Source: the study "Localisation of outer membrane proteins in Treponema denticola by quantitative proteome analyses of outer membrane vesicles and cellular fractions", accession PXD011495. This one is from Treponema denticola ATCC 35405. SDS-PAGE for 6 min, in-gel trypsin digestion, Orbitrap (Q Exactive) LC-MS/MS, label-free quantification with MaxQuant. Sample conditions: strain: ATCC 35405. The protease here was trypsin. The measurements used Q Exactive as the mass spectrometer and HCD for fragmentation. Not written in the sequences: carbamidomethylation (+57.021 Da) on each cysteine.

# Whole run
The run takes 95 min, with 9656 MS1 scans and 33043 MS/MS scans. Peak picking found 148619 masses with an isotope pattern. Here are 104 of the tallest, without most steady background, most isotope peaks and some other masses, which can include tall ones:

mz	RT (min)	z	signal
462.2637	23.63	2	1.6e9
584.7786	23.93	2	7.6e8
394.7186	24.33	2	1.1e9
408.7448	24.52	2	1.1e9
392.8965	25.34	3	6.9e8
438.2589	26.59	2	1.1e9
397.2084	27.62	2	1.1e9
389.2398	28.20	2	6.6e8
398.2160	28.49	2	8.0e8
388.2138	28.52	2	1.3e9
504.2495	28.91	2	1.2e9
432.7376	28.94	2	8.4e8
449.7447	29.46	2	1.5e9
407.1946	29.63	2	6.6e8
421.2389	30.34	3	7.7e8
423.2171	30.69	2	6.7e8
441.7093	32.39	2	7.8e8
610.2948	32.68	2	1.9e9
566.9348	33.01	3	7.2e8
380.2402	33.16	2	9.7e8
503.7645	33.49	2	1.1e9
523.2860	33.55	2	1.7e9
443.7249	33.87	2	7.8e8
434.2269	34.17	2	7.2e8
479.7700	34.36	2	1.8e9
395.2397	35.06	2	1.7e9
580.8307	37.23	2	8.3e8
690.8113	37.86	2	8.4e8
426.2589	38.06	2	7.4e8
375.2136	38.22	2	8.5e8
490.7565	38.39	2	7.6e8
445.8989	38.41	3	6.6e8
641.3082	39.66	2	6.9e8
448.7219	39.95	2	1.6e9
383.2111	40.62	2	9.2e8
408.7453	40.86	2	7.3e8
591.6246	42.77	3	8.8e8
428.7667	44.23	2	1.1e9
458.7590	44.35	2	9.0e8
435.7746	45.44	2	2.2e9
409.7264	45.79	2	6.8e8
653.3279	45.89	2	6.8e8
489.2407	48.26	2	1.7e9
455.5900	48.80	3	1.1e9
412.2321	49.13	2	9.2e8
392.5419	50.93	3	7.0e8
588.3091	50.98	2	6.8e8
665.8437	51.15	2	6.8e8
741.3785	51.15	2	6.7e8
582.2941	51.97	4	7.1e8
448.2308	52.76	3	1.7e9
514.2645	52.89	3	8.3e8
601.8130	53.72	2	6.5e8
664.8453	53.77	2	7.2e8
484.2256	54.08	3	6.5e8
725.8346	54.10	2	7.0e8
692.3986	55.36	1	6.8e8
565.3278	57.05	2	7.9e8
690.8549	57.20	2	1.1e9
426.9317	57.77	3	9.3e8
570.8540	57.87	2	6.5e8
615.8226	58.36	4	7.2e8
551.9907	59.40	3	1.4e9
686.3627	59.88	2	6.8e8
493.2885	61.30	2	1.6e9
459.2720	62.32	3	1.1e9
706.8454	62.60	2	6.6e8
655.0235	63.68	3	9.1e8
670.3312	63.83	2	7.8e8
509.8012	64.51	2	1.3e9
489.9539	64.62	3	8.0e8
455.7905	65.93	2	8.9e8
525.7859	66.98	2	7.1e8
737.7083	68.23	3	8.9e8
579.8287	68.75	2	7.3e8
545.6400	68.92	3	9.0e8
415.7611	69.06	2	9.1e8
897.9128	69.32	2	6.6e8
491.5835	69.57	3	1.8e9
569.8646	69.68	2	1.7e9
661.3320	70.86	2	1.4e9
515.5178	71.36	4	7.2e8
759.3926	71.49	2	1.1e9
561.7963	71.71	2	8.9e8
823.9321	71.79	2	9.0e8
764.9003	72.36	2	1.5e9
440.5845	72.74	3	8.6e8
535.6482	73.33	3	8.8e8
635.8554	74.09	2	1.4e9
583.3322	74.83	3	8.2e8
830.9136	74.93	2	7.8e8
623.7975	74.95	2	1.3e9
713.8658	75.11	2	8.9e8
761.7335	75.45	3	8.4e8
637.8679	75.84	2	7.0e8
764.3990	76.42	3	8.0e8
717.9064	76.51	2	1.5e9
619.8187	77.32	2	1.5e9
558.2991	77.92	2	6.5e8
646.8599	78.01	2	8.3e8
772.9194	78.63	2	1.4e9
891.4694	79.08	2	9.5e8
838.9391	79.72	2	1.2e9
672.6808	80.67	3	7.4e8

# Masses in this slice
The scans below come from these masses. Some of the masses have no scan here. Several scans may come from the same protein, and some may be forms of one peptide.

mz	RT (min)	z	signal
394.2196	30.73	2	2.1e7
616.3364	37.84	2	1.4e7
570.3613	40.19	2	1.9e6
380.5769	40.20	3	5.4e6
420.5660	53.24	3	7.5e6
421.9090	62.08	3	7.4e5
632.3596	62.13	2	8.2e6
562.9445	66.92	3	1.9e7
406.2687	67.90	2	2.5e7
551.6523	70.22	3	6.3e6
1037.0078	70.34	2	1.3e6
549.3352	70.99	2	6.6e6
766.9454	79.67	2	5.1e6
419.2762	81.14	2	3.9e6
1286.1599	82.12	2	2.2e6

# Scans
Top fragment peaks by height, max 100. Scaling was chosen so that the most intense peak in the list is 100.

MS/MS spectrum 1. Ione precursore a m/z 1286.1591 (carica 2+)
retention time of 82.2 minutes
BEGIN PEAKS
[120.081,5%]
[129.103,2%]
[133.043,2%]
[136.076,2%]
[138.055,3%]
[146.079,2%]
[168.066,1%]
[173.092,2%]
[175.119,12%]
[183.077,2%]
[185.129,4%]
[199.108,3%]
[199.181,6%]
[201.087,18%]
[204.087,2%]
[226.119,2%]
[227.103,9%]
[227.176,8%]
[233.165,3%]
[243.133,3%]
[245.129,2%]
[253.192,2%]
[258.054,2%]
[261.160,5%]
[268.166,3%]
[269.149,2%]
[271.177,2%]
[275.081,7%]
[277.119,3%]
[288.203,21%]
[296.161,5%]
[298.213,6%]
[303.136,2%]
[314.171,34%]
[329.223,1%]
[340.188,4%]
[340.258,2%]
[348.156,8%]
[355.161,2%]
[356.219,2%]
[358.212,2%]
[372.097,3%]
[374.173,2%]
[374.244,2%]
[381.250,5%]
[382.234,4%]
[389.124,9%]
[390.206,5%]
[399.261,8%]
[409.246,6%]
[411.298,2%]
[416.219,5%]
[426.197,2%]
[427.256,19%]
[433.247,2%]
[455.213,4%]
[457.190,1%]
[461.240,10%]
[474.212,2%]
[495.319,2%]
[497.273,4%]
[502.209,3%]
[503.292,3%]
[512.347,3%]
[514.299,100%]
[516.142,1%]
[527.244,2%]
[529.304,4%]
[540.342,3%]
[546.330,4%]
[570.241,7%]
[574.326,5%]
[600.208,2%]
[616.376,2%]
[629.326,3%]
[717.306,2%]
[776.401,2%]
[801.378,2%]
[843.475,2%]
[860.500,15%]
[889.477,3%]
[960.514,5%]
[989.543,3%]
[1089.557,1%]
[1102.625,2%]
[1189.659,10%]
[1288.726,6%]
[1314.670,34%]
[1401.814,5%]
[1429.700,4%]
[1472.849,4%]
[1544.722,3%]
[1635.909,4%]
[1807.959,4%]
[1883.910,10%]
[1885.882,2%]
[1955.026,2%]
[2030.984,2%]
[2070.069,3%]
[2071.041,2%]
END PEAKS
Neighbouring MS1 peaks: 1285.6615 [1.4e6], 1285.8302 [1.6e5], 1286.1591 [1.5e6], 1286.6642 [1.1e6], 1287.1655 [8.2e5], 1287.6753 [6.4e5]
Best candidate: EALILFPELDDPQEALFDPEIR via the M+1 peak
Assignment confidence: confident
Source protein: Uncharacterized protein (TDE_1128, Q73NM4)
Fragment annotation: 120.081 = imm(F), 173.092 = a2, 175.119 = y1, 183.077 = b2-H2O, 185.129 = int AL, 199.108 = int PE-CO, 199.181 = int LI-CO, 201.087 = b2, 226.119 = int PQ, 227.103 = int PE, 227.176 = int LI, 233.165 = int LF-CO, 243.133 = int EL, 245.129 = int FP, 261.160 = int LF, 271.177 = y2-NH3, 288.203 = y2, 296.161 = b3-H2O, 298.213 = int ALI, 314.171 = b3, 340.188 = int PEL, 340.258 = int LIL, 355.161 = int PQE, 358.212 = int LFP, 374.173 = int FPE, 374.244 = int ILF, 399.261 = a4, 409.246 = b4-H2O, 411.298 = int ALIL, 426.197 = int PQEA, 427.256 = b4, 455.213 = int PELD, 461.240 = int EALF, 497.273 = y4-NH3, 512.347 = a5, 514.299 = y4, 540.342 = b5, 570.241 = int PELDD, 629.326 = y5, 776.401 = y6, 889.477 = y7, 960.514 = y8, 1089.557 = y9, 1314.670 = y11, 1429.700 = y12, 1544.722 = y13, 1883.910 = y16, 2030.984 = y17

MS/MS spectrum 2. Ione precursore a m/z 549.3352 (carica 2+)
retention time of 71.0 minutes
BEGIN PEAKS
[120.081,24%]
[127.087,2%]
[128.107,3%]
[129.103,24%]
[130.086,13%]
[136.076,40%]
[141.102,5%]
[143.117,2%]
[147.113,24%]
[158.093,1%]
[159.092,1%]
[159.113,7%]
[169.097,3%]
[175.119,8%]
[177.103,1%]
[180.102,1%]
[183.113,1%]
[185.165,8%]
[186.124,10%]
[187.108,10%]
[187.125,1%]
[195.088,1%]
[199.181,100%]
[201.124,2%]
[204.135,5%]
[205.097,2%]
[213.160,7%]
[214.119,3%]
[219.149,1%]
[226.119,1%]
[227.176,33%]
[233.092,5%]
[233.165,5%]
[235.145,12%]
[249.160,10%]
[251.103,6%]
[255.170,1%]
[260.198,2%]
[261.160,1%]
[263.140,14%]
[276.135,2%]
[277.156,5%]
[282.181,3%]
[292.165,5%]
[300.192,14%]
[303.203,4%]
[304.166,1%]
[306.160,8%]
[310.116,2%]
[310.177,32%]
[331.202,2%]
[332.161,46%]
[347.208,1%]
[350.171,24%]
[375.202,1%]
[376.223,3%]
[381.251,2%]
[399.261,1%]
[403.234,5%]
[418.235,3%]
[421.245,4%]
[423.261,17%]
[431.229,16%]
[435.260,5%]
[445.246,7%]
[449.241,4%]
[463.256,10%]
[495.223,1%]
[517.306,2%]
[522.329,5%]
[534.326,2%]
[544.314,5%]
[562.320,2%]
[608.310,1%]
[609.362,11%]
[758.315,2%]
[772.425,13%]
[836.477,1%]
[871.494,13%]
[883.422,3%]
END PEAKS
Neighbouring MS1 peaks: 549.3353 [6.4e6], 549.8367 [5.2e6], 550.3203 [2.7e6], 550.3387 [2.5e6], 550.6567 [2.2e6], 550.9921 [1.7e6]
Best candidate: LIVYSVLYK
Assignment confidence: confident
Source protein: Uncharacterized protein (TDE_1128, Q73NM4)
Fragment annotation: 129.103 = y1-H2O, 130.086 = y1-NH3, 136.076 = imm(Y), 147.113 = y1, 159.113 = int SV-CO, 169.097 = int SV-H2O, 185.165 = int IV-CO, 187.108 = int SV, 199.181 = a2, 213.160 = int IV, 227.176 = b2, 233.092 = int YS-H2O, 235.145 = int VY-CO, 249.160 = int LY-CO, 251.103 = int YS, 263.140 = int VY, 277.156 = int LY, 282.181 = int SVL-H2O, 292.165 = y2-H2O, 300.192 = int SVL, 310.177 = y2, 332.161 = int VYS-H2O, 350.171 = int VYS, 376.223 = int IVY, 423.261 = y3, 449.241 = int VYSV, 463.256 = int IVYS, 522.329 = y4, 609.362 = y5, 772.425 = y6, 871.494 = y7

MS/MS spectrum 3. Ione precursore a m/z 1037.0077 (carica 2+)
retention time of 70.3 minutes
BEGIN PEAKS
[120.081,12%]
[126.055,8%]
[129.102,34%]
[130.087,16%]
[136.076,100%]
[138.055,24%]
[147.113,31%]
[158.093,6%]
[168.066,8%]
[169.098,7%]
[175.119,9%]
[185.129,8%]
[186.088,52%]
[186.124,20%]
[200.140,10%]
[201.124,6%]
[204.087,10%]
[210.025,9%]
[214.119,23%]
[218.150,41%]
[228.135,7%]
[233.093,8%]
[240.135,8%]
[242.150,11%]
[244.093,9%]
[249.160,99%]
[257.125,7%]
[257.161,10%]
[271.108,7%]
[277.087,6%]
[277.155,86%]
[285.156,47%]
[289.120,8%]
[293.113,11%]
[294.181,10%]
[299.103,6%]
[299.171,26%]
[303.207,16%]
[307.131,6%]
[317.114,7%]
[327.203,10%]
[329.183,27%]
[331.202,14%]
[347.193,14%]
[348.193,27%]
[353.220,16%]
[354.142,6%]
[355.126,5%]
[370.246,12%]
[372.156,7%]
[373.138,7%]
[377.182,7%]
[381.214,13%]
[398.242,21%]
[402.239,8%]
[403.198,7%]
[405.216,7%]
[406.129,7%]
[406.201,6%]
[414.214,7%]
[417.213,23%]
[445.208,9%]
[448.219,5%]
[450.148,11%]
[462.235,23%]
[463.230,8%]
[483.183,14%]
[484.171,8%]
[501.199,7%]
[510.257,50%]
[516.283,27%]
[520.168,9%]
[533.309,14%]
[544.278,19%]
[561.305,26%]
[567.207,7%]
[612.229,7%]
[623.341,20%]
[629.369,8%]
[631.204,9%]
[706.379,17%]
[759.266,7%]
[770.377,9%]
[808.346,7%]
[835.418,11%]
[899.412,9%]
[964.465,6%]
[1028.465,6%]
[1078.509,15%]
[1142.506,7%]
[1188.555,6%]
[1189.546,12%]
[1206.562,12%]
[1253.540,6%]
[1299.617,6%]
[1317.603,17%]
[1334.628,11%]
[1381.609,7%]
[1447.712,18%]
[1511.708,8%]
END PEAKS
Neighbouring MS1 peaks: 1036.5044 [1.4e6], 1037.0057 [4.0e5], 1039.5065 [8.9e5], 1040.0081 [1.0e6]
Best candidate: YLANVLQQNEEM(ox)IYEAK via the M+1 peak
Assignment confidence: confident
Source protein: Uncharacterized protein (TDE_1128, Q73NM4)
Fragment annotation: 129.102 = y1-H2O, 130.087 = y1-NH3, 136.076 = imm(Y), 147.113 = y1, 158.093 = int AN-CO, 185.129 = int LA, 186.088 = int AN, 186.124 = int NV-CO, 200.140 = y2-H2O, 201.124 = y2-NH3, 214.119 = int NV, 218.150 = y2, 242.150 = int LQ, 244.093 = int NE, 249.160 = a2, 257.125 = int QQ, 277.087 = int EM(ox), 277.155 = b2, 285.156 = int ANV, 293.113 = int YE, 299.171 = int LAN, 327.203 = int NVL, 329.183 = y3-H2O, 347.193 = y3, 348.193 = b3, 355.126 = int NEE-H2O, 373.138 = int NEE, 398.242 = int LANV, 406.129 = int EEM(ox), 406.201 = int IYE, 445.208 = b4-NH3, 462.235 = b4, 510.257 = y4, 520.168 = int NEEM(ox), 533.309 = a5, 544.278 = b5-NH3, 561.305 = b5, 623.341 = y5, 706.379 = y6-CH4SO, 770.377 = y6, 835.418 = y7-CH4SO, 899.412 = y7, 964.465 = y8-CH4SO, 1028.465 = y8, 1078.509 = y9-CH4SO, 1142.506 = y9, 1206.562 = y10-CH4SO, 1253.540 = y10-NH3, 1334.628 = y11-CH4SO, 1447.712 = y12-CH4SO, 1511.708 = y12

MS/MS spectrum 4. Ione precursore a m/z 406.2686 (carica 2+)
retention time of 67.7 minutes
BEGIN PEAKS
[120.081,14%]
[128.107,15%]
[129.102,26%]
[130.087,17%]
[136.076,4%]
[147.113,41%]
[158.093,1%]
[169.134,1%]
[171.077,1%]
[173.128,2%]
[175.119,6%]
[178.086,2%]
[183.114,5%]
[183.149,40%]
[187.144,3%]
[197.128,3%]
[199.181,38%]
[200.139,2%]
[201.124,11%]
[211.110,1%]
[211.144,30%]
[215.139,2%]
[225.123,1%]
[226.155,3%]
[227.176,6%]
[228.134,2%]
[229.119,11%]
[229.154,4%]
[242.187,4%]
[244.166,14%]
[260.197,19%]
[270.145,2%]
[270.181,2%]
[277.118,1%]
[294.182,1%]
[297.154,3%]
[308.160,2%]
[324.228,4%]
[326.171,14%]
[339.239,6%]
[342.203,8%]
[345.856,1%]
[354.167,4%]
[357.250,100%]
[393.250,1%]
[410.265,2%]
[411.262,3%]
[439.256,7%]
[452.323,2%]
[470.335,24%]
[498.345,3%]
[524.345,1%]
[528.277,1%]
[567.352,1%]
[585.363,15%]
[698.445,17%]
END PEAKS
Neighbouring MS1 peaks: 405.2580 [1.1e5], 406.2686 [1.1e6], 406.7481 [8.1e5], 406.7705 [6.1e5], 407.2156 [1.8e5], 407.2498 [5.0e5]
Best candidate: ILDLPLK
Assignment confidence: confident
Source protein: Uncharacterized protein (TDE_1128, Q73NM4)
Fragment annotation: 129.102 = y1-H2O, 130.087 = y1-NH3, 147.113 = y1, 183.149 = int LP-CO, 199.181 = a2, 201.124 = int LD-CO, 211.144 = int LP, 227.176 = b2, 229.119 = int LD, 242.187 = y2-H2O, 260.197 = y2, 324.228 = int LPL, 326.171 = int DLP, 339.239 = y3-H2O, 342.203 = b3, 357.250 = y3, 439.256 = int LDLP, 452.323 = y4-H2O, 470.335 = y4, 567.352 = y5-H2O, 585.363 = y5, 698.445 = y6

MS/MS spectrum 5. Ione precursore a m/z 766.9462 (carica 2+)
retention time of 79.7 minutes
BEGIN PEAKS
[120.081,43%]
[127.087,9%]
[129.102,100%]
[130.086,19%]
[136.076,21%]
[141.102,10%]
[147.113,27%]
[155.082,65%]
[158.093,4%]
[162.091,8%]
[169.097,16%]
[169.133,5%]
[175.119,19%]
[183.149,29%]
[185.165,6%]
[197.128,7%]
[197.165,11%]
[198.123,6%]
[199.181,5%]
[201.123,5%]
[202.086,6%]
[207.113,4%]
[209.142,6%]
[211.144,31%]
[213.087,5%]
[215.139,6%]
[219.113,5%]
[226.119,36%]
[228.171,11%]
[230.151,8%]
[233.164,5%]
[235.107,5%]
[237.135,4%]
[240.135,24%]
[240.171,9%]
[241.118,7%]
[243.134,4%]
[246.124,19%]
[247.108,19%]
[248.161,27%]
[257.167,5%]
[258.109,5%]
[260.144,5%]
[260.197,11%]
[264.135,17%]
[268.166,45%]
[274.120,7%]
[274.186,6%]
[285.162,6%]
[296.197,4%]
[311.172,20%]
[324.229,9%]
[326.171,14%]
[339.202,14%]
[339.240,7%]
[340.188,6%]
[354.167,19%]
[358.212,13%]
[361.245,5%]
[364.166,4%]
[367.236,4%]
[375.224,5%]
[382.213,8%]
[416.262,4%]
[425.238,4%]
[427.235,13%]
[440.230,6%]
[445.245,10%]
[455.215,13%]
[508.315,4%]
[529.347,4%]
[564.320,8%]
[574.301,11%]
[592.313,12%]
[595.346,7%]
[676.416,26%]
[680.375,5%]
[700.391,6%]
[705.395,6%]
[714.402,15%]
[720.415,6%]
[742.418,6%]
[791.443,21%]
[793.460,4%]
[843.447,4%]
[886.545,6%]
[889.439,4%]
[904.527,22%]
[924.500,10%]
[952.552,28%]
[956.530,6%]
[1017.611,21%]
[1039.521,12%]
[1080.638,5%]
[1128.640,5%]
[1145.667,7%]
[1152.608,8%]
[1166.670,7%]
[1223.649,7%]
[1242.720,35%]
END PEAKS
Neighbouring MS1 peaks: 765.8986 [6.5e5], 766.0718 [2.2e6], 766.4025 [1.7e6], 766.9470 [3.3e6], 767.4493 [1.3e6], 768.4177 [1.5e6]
Best candidate: (pyro)-QEIVKPLFSFITK
Assignment confidence: fairly confident
Source protein: Uncharacterized protein (TDE_1128, Q73NM4)
Fragment annotation: 120.081 = imm(F), 129.102 = y1-H2O, 130.086 = y1-NH3, 147.113 = y1, 213.087 = a2, 230.151 = y2-H2O, 248.161 = y2, 326.171 = a3, 354.167 = b3, 361.245 = y3, 508.315 = y4, 595.346 = y5, 742.418 = y6, 952.552 = y8, 1080.638 = y9

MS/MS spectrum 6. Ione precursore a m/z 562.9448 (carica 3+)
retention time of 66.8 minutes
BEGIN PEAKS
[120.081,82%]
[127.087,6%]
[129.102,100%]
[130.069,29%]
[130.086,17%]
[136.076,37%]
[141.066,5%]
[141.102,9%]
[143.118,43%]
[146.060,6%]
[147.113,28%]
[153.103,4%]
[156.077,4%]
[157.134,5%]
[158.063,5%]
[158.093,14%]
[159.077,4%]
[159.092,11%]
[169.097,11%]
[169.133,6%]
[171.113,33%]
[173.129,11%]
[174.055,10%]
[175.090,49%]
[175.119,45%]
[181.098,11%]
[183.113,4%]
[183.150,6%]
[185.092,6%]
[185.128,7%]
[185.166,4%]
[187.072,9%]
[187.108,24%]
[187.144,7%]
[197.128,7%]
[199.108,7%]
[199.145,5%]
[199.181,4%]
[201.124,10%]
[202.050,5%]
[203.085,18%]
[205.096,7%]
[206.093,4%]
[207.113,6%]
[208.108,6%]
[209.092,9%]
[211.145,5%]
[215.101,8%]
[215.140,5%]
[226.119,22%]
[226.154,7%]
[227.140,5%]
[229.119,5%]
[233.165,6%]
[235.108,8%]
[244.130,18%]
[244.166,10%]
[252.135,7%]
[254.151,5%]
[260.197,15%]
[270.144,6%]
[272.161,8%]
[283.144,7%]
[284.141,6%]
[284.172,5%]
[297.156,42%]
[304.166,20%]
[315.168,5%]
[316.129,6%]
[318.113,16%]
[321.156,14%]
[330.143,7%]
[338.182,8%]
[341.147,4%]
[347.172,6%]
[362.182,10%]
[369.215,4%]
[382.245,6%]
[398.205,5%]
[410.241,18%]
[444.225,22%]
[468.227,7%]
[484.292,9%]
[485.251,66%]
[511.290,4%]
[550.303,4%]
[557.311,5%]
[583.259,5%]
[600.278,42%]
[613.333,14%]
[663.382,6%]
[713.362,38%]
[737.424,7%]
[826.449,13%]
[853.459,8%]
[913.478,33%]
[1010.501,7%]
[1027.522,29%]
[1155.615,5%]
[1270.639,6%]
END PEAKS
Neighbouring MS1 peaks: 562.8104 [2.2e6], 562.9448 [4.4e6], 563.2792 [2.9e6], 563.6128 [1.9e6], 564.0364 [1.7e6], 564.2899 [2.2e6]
Best candidate: MADVDKNSLIDFYR
Assignment confidence: confident
Source protein: Uncharacterized protein (TDE_1128, Q73NM4)
Fragment annotation: 120.081 = imm(F), 136.076 = imm(Y), 158.093 = y1-NH3, 175.090 = a2, 175.119 = y1, 203.085 = b2, 297.156 = int NSL-H2O, 315.168 = int NSL, 318.113 = b3, 321.156 = y2-NH3, 338.182 = y2, 468.227 = y3-NH3, 485.251 = y3, 600.278 = y4, 713.362 = y5, 826.449 = y6, 913.478 = y7, 1010.501 = y8-NH3, 1027.522 = y8, 1155.615 = y9, 1270.639 = y10

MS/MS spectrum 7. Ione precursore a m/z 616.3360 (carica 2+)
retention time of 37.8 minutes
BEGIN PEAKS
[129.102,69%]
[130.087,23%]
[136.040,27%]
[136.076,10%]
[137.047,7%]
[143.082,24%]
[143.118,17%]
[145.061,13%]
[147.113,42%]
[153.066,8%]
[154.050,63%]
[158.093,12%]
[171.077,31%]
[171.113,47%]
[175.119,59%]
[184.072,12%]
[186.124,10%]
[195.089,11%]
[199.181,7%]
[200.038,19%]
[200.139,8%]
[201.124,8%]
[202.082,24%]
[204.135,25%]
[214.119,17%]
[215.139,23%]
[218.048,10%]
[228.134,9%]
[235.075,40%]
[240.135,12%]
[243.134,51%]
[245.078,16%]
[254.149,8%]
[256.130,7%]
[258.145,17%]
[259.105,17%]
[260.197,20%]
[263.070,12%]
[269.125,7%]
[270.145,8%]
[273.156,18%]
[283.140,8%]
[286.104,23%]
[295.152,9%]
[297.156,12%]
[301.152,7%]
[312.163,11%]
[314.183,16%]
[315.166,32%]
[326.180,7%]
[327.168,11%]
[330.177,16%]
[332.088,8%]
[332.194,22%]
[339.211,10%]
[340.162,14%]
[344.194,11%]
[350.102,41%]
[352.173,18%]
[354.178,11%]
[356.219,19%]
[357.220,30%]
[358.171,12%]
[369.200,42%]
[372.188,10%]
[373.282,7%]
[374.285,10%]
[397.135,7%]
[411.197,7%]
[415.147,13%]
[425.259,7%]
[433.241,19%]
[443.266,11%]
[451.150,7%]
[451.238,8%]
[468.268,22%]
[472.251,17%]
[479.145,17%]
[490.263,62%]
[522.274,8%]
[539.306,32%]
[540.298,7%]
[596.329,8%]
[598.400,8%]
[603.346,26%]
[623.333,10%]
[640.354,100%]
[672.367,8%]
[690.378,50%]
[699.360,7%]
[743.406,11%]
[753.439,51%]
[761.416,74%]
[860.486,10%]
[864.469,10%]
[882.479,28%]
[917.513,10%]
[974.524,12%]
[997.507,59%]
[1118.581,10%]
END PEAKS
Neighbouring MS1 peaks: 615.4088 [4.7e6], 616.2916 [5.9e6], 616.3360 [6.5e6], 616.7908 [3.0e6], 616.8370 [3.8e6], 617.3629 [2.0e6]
Best candidate: LGSGGVASIGTQGK
Assignment confidence: confident
Source protein: Uncharacterized protein (TDE_1128, Q73NM4)
Fragment annotation: 129.102 = y1-H2O, 130.087 = y1-NH3, 143.118 = a2, 147.113 = y1, 171.113 = b2, 184.072 = int GSG-H2O, 186.124 = y2-H2O, 202.082 = int GSG, 204.135 = y2, 214.119 = int GGV, 228.134 = int GVA, 240.135 = b3-H2O, 258.145 = b3, 259.105 = int GSGG, 297.156 = b4-H2O, 301.152 = int SGGV, 314.183 = y3-H2O, 315.166 = b4, 332.194 = y3, 344.194 = a5, 354.178 = b5-H2O, 372.188 = b5, 433.241 = y4, 472.251 = y5-H2O, 490.263 = y5, 522.274 = y12-H2O(2+), 603.346 = y6, 672.367 = y7-H2O, 690.378 = y7, 743.406 = y8-H2O, 761.416 = y8, 860.486 = y9, 917.513 = y10, 974.524 = y11, 1118.581 = y13
Apparently also in the isolation window: SM(ox)DEITAVGHR (2+), giving 175.119 = y1, 235.075 = b2, 350.102 = b3, 369.200 = y3, 468.268 = y4, 479.145 = b4, 539.306 = y5, 640.354 = y6, 753.439 = y7, 882.479 = y8, 997.507 = y9

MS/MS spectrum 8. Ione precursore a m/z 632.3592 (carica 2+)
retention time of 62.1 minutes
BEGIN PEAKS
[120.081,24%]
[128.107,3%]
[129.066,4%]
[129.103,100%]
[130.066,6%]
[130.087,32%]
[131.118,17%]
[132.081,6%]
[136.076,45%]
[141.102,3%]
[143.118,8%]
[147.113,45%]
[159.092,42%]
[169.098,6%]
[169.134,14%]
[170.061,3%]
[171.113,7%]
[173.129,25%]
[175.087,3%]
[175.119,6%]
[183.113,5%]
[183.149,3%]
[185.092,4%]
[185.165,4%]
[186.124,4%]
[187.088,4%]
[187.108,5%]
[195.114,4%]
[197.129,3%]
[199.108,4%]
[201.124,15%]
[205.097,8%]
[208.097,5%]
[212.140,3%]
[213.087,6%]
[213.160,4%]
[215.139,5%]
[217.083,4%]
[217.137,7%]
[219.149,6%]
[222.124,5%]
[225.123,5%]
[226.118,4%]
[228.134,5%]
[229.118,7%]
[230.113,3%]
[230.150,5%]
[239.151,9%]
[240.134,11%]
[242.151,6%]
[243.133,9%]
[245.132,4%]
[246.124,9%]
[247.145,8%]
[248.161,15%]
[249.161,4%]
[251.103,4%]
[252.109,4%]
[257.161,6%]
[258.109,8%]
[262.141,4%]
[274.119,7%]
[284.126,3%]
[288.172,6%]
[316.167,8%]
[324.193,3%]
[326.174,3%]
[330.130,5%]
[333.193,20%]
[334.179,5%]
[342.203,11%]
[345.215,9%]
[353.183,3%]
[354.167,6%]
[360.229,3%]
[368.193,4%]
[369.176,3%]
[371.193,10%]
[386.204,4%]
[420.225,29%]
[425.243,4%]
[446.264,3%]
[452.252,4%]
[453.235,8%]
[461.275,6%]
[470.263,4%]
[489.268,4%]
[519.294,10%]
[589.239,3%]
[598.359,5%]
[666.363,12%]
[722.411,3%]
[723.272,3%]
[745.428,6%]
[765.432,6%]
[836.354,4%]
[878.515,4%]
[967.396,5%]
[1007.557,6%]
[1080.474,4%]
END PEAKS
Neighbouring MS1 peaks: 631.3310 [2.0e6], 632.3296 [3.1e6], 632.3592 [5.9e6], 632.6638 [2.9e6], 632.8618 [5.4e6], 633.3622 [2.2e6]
Best candidate: KQELVFVSWK
Assignment confidence: confident
Source protein: Uncharacterized protein (TDE_1128, Q73NM4)
Fragment annotation: 120.081 = imm(F), 129.103 = y1-H2O, 130.087 = y1-NH3, 147.113 = y1, 159.092 = imm(W), 239.151 = b2-H2O, 240.134 = b2-NH3, 257.161 = b2, 316.167 = y2-NH3, 324.193 = int ELV-H2O, 333.193 = y2, 334.179 = int FVS, 342.203 = int ELV, 353.183 = int QEL-H2O, 360.229 = int LVF, 368.193 = b3-H2O, 369.176 = b3-NH3, 371.193 = int QEL, 386.204 = b3, 420.225 = y3, 470.263 = int QELV, 519.294 = y4, 598.359 = b5, 666.363 = y5, 745.428 = b6, 765.432 = y6, 878.515 = y7, 1007.557 = y8

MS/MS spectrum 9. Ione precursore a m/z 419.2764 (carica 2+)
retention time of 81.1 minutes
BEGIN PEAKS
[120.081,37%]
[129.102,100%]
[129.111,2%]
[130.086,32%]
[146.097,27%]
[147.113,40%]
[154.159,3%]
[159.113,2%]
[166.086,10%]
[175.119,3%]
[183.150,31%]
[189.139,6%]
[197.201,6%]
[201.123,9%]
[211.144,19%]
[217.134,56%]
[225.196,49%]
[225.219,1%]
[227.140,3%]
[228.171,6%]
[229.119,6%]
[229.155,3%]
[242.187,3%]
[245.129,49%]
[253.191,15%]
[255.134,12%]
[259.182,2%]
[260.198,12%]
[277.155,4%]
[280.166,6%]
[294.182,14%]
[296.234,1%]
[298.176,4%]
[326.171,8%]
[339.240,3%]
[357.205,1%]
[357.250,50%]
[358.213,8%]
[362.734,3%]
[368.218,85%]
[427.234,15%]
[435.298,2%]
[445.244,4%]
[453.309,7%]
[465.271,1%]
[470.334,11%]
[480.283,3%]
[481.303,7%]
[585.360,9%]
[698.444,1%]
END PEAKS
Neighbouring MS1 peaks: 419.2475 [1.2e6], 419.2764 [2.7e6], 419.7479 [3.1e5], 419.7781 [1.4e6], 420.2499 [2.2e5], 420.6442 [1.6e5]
Relative to scan 4, the neutral mass is about 26.02 Da heavier. The peaks in common include that scan's y1, y2, y3, y4, y5 and y6. Moved by the same mass: scan 4's b2 to 253.191, b3 to 368.218.
Best candidate: (+26)-ILDLPLK
Assignment confidence: fairly confident
Source protein: Uncharacterized protein (TDE_1128, Q73NM4)
Fragment annotation: 129.102 = y1-H2O, 130.086 = y1-NH3, 147.113 = y1, 183.150 = int LP-CO, 201.123 = int LD-CO, 211.144 = int LP, 225.196 = a2, 229.119 = int LD, 242.187 = y2-H2O, 253.191 = b2, 260.198 = y2, 326.171 = int DLP, 339.240 = y3-H2O, 357.250 = y3, 368.218 = b3, 453.309 = y4-NH3, 470.334 = y4, 481.303 = b4, 585.360 = y5, 698.444 = y6

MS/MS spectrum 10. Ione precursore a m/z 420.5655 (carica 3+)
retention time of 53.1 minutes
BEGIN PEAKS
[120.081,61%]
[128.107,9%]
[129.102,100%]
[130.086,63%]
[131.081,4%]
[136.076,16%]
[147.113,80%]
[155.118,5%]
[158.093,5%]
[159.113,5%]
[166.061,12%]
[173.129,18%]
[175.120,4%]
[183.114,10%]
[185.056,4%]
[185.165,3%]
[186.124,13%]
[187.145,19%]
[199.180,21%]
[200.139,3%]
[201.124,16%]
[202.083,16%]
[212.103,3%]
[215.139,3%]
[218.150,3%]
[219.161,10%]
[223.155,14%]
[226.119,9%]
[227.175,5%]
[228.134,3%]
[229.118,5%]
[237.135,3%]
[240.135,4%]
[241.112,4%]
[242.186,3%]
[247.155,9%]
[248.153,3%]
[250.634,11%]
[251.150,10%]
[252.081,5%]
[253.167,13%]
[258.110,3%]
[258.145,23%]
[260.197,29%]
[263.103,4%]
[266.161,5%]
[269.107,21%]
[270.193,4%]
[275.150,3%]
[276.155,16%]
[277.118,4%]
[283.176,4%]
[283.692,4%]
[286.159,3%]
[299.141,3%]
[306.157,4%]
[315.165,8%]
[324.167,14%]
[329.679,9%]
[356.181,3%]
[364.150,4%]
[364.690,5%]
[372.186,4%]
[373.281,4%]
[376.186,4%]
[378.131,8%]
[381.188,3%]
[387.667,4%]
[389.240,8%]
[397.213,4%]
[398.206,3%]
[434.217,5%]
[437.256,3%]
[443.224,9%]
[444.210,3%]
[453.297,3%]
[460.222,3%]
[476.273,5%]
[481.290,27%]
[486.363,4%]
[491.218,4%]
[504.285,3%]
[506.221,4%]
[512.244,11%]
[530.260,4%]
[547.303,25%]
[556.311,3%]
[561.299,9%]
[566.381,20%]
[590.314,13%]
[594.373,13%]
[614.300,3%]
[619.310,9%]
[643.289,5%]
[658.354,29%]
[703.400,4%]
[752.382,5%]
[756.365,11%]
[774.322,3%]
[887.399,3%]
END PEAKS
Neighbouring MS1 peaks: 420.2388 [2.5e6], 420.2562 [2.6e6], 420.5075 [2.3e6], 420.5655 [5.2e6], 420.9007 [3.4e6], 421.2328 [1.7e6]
Best candidate: MHKDFDLILK
Assignment confidence: tentative
Source protein: Uncharacterized protein (TDE_1128, Q73NM4), if the peptide is right
Fragment annotation: 120.081 = imm(F), 129.102 = y1-H2O, 130.086 = y1-NH3, 147.113 = y1, 187.145 = y3(2+), 241.112 = a2, 242.186 = y2-H2O, 260.197 = y2, 269.107 = b2, 373.281 = y3, 378.131 = int DFD, 381.188 = int HKD, 387.667 = b6(2+), 444.210 = b7(2+), 486.363 = y4, 506.221 = int KDFD, 556.311 = y9-NH3(2+), 774.322 = b6, 887.399 = b7
Apparently also in the isolation window: IRPNLIVTIPGKNDK (4+), giving 270.193 = b2, 376.186 = y3, 481.290 = b4, 561.299 = y5, 594.373 = b5, 658.354 = y6

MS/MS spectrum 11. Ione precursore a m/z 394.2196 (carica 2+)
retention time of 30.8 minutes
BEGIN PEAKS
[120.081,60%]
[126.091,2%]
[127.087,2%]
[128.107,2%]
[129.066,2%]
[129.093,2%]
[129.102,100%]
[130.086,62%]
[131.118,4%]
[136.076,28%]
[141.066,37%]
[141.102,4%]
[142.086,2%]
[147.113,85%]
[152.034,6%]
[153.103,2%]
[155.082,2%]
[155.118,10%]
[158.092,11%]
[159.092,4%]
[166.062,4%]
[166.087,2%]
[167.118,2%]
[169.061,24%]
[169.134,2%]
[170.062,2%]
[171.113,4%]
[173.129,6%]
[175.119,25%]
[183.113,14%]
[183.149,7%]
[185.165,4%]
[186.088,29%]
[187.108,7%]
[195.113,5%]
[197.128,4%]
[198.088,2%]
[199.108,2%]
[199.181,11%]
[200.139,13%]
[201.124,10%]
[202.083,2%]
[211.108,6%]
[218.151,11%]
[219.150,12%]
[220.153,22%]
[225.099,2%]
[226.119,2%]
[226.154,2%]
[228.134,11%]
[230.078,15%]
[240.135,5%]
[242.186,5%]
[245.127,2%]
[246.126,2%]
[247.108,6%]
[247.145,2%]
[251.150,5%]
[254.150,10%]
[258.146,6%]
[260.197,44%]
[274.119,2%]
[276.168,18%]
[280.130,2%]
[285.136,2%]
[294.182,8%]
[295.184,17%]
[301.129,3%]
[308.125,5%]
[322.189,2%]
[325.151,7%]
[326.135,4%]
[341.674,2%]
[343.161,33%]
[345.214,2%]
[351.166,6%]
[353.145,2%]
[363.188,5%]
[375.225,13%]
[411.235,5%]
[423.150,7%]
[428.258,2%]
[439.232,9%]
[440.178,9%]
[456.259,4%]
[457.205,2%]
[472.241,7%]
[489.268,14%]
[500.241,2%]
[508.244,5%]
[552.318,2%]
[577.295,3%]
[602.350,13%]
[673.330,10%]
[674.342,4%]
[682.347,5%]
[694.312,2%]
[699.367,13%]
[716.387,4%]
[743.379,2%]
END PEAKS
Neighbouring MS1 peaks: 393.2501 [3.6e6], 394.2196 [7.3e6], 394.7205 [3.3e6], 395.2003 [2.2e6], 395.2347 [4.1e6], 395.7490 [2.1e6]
Best candidate: ANLNDLK
Assignment confidence: confident
Source protein: Uncharacterized protein (TDE_1128, Q73NM4)
Fragment annotation: 129.102 = y1-H2O, 130.086 = y1-NH3, 147.113 = y1, 158.092 = a2, 169.061 = b2-NH3, 186.088 = b2, 242.186 = y2-H2O, 260.197 = y2, 343.161 = int LND, 375.225 = y3, 457.205 = int NLND, 472.241 = y4-NH3, 489.268 = y4, 602.350 = y5, 699.367 = y6-NH3

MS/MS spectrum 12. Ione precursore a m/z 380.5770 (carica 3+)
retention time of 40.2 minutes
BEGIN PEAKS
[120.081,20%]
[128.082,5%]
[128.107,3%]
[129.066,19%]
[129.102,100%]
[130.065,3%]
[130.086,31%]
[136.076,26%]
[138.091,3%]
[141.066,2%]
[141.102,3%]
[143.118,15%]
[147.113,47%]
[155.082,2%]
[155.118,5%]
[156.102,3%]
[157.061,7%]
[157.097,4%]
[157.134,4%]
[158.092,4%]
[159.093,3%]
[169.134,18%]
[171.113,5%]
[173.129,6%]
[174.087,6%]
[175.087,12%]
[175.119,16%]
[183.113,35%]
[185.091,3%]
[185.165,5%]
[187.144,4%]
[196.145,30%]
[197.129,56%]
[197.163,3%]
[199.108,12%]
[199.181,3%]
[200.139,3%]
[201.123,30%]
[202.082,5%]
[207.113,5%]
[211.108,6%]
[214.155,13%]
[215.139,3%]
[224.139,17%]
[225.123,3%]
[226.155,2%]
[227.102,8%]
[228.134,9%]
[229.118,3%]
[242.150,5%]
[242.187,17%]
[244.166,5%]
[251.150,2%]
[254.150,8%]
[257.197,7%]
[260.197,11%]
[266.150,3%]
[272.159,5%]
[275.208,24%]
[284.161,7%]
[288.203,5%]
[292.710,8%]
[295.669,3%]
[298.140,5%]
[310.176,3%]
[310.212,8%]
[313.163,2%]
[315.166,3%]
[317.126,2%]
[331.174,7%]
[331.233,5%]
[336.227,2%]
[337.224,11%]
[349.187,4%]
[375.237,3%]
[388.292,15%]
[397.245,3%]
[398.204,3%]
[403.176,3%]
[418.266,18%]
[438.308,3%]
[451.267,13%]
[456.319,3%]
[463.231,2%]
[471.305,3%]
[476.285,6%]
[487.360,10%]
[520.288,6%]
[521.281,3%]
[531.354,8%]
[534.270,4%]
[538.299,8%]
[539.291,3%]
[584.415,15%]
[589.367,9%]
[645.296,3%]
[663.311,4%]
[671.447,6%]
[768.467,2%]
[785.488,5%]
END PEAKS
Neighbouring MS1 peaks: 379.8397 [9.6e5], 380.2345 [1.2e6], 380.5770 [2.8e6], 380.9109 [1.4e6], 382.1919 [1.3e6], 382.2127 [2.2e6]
Best candidate: QILNSPVIKK
Assignment confidence: confident
Source protein: Uncharacterized protein (TDE_1128, Q73NM4)
Fragment annotation: 129.102 = y1-H2O, 130.086 = y1-NH3, 147.113 = y1, 214.155 = a2, 224.139 = b2-H2O, 225.123 = b2-NH3, 242.150 = b2, 257.197 = y2-H2O, 266.150 = int SPV-H2O, 275.208 = y2, 284.161 = int SPV, 292.710 = y5(2+), 310.212 = int PVI, 315.166 = int LNS, 336.227 = y6(2+), 337.224 = b3-H2O, 388.292 = y3, 397.245 = int SPVI, 398.204 = int NSPV, 438.308 = int PVIK, 451.267 = b4-H2O, 487.360 = y4, 538.299 = b5-H2O, 584.415 = y5, 671.447 = y6, 768.467 = y7-NH3, 785.488 = y7

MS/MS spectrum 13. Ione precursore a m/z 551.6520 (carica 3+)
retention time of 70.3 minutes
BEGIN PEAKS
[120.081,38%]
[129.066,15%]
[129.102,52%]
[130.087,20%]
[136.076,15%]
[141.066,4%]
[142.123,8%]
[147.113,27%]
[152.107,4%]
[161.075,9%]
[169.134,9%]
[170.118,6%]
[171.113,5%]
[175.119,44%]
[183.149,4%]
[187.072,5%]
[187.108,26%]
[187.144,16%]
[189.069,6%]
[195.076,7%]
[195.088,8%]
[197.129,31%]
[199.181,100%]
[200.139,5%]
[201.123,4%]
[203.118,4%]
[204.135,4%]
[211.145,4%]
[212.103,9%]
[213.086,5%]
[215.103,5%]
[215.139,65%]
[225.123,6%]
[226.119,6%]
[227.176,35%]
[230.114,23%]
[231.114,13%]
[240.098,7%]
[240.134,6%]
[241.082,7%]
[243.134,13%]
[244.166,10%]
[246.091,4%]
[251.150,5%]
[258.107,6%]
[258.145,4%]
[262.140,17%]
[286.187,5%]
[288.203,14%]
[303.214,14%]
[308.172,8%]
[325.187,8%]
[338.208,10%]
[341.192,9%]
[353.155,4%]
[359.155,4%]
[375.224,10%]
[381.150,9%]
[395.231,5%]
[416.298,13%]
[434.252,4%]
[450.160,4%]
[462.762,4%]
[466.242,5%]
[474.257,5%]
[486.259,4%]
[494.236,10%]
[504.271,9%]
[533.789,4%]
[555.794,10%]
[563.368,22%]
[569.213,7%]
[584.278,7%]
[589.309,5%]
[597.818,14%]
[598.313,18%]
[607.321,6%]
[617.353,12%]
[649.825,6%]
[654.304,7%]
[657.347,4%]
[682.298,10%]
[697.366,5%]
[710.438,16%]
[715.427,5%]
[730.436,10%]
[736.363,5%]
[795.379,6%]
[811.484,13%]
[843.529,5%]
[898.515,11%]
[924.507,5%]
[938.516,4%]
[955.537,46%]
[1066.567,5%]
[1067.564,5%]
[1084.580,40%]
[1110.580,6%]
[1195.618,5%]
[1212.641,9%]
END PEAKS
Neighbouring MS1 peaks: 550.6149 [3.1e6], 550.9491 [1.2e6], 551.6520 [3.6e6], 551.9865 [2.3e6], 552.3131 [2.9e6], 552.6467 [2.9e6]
Best candidate: LILTQEGSTFFIKR
Assignment confidence: confident
Source protein: Uncharacterized protein (TDE_1128, Q73NM4)
Fragment annotation: 120.081 = imm(F), 175.119 = y1, 199.181 = a2, 200.139 = y3-NH3(2+), 227.176 = b2, 286.187 = y2-NH3, 303.214 = y2, 359.155 = int TQE, 416.298 = y3, 533.789 = y9-H2O(2+), 563.368 = y4, 597.818 = y10-H2O(2+), 598.313 = y10-NH3(2+), 657.347 = y11(2+), 710.438 = y5, 811.484 = y6, 898.515 = y7, 938.516 = y8-NH3, 955.537 = y8, 1066.567 = y9-H2O, 1067.564 = y9-H2O isotope, 1084.580 = y9, 1195.618 = y10-NH3, 1212.641 = y10
Apparently also in the isolation window: EILGMGEGHIIELDK (3+), giving 147.113 = y1, 243.134 = b2, 262.140 = y2, 375.224 = y3, 504.271 = y4, 617.353 = y5, 730.436 = y6, 1110.580 = y10

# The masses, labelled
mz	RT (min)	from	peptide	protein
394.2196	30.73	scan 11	ANLNDLK	Uncharacterized protein (Q73NM4)
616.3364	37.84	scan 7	LGSGGVASIGTQGK	Uncharacterized protein (Q73NM4)
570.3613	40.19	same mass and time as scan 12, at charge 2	QILNSPVIKK	Uncharacterized protein (Q73NM4)
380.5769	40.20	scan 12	QILNSPVIKK	Uncharacterized protein (Q73NM4)
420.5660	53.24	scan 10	MHKDFDLILK (uncertain)	Uncharacterized protein (Q73NM4), if the peptide is right
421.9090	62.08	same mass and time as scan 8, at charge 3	KQELVFVSWK	Uncharacterized protein (Q73NM4)
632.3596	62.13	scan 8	KQELVFVSWK	Uncharacterized protein (Q73NM4)
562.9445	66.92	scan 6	MADVDKNSLIDFYR	Uncharacterized protein (Q73NM4)
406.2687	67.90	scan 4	ILDLPLK	Uncharacterized protein (Q73NM4)
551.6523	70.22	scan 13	LILTQEGSTFFIKR	Uncharacterized protein (Q73NM4)
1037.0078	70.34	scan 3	YLANVLQQNEEM(ox)IYEAK via the M+1 peak	Uncharacterized protein (Q73NM4)
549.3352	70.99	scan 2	LIVYSVLYK	Uncharacterized protein (Q73NM4)
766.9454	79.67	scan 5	(pyro)-QEIVKPLFSFITK	Uncharacterized protein (Q73NM4)
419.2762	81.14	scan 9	(+26)-ILDLPLK	Uncharacterized protein (Q73NM4)
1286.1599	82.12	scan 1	EALILFPELDDPQEALFDPEIR via the M+1 peak	Uncharacterized protein (Q73NM4)

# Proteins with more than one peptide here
- Scans 1, 2, 3, 4, 5, 6, 7, 8, 9, 11, 12 and 13: 11 peptides of Uncharacterized protein (TDE_1128, Q73NM4). These scans cover residues 9-29, 89-97, 106-115, 135-164, 247-268, 278-301 and 318-338 of its 389 residues. Scan 10 may belong here too.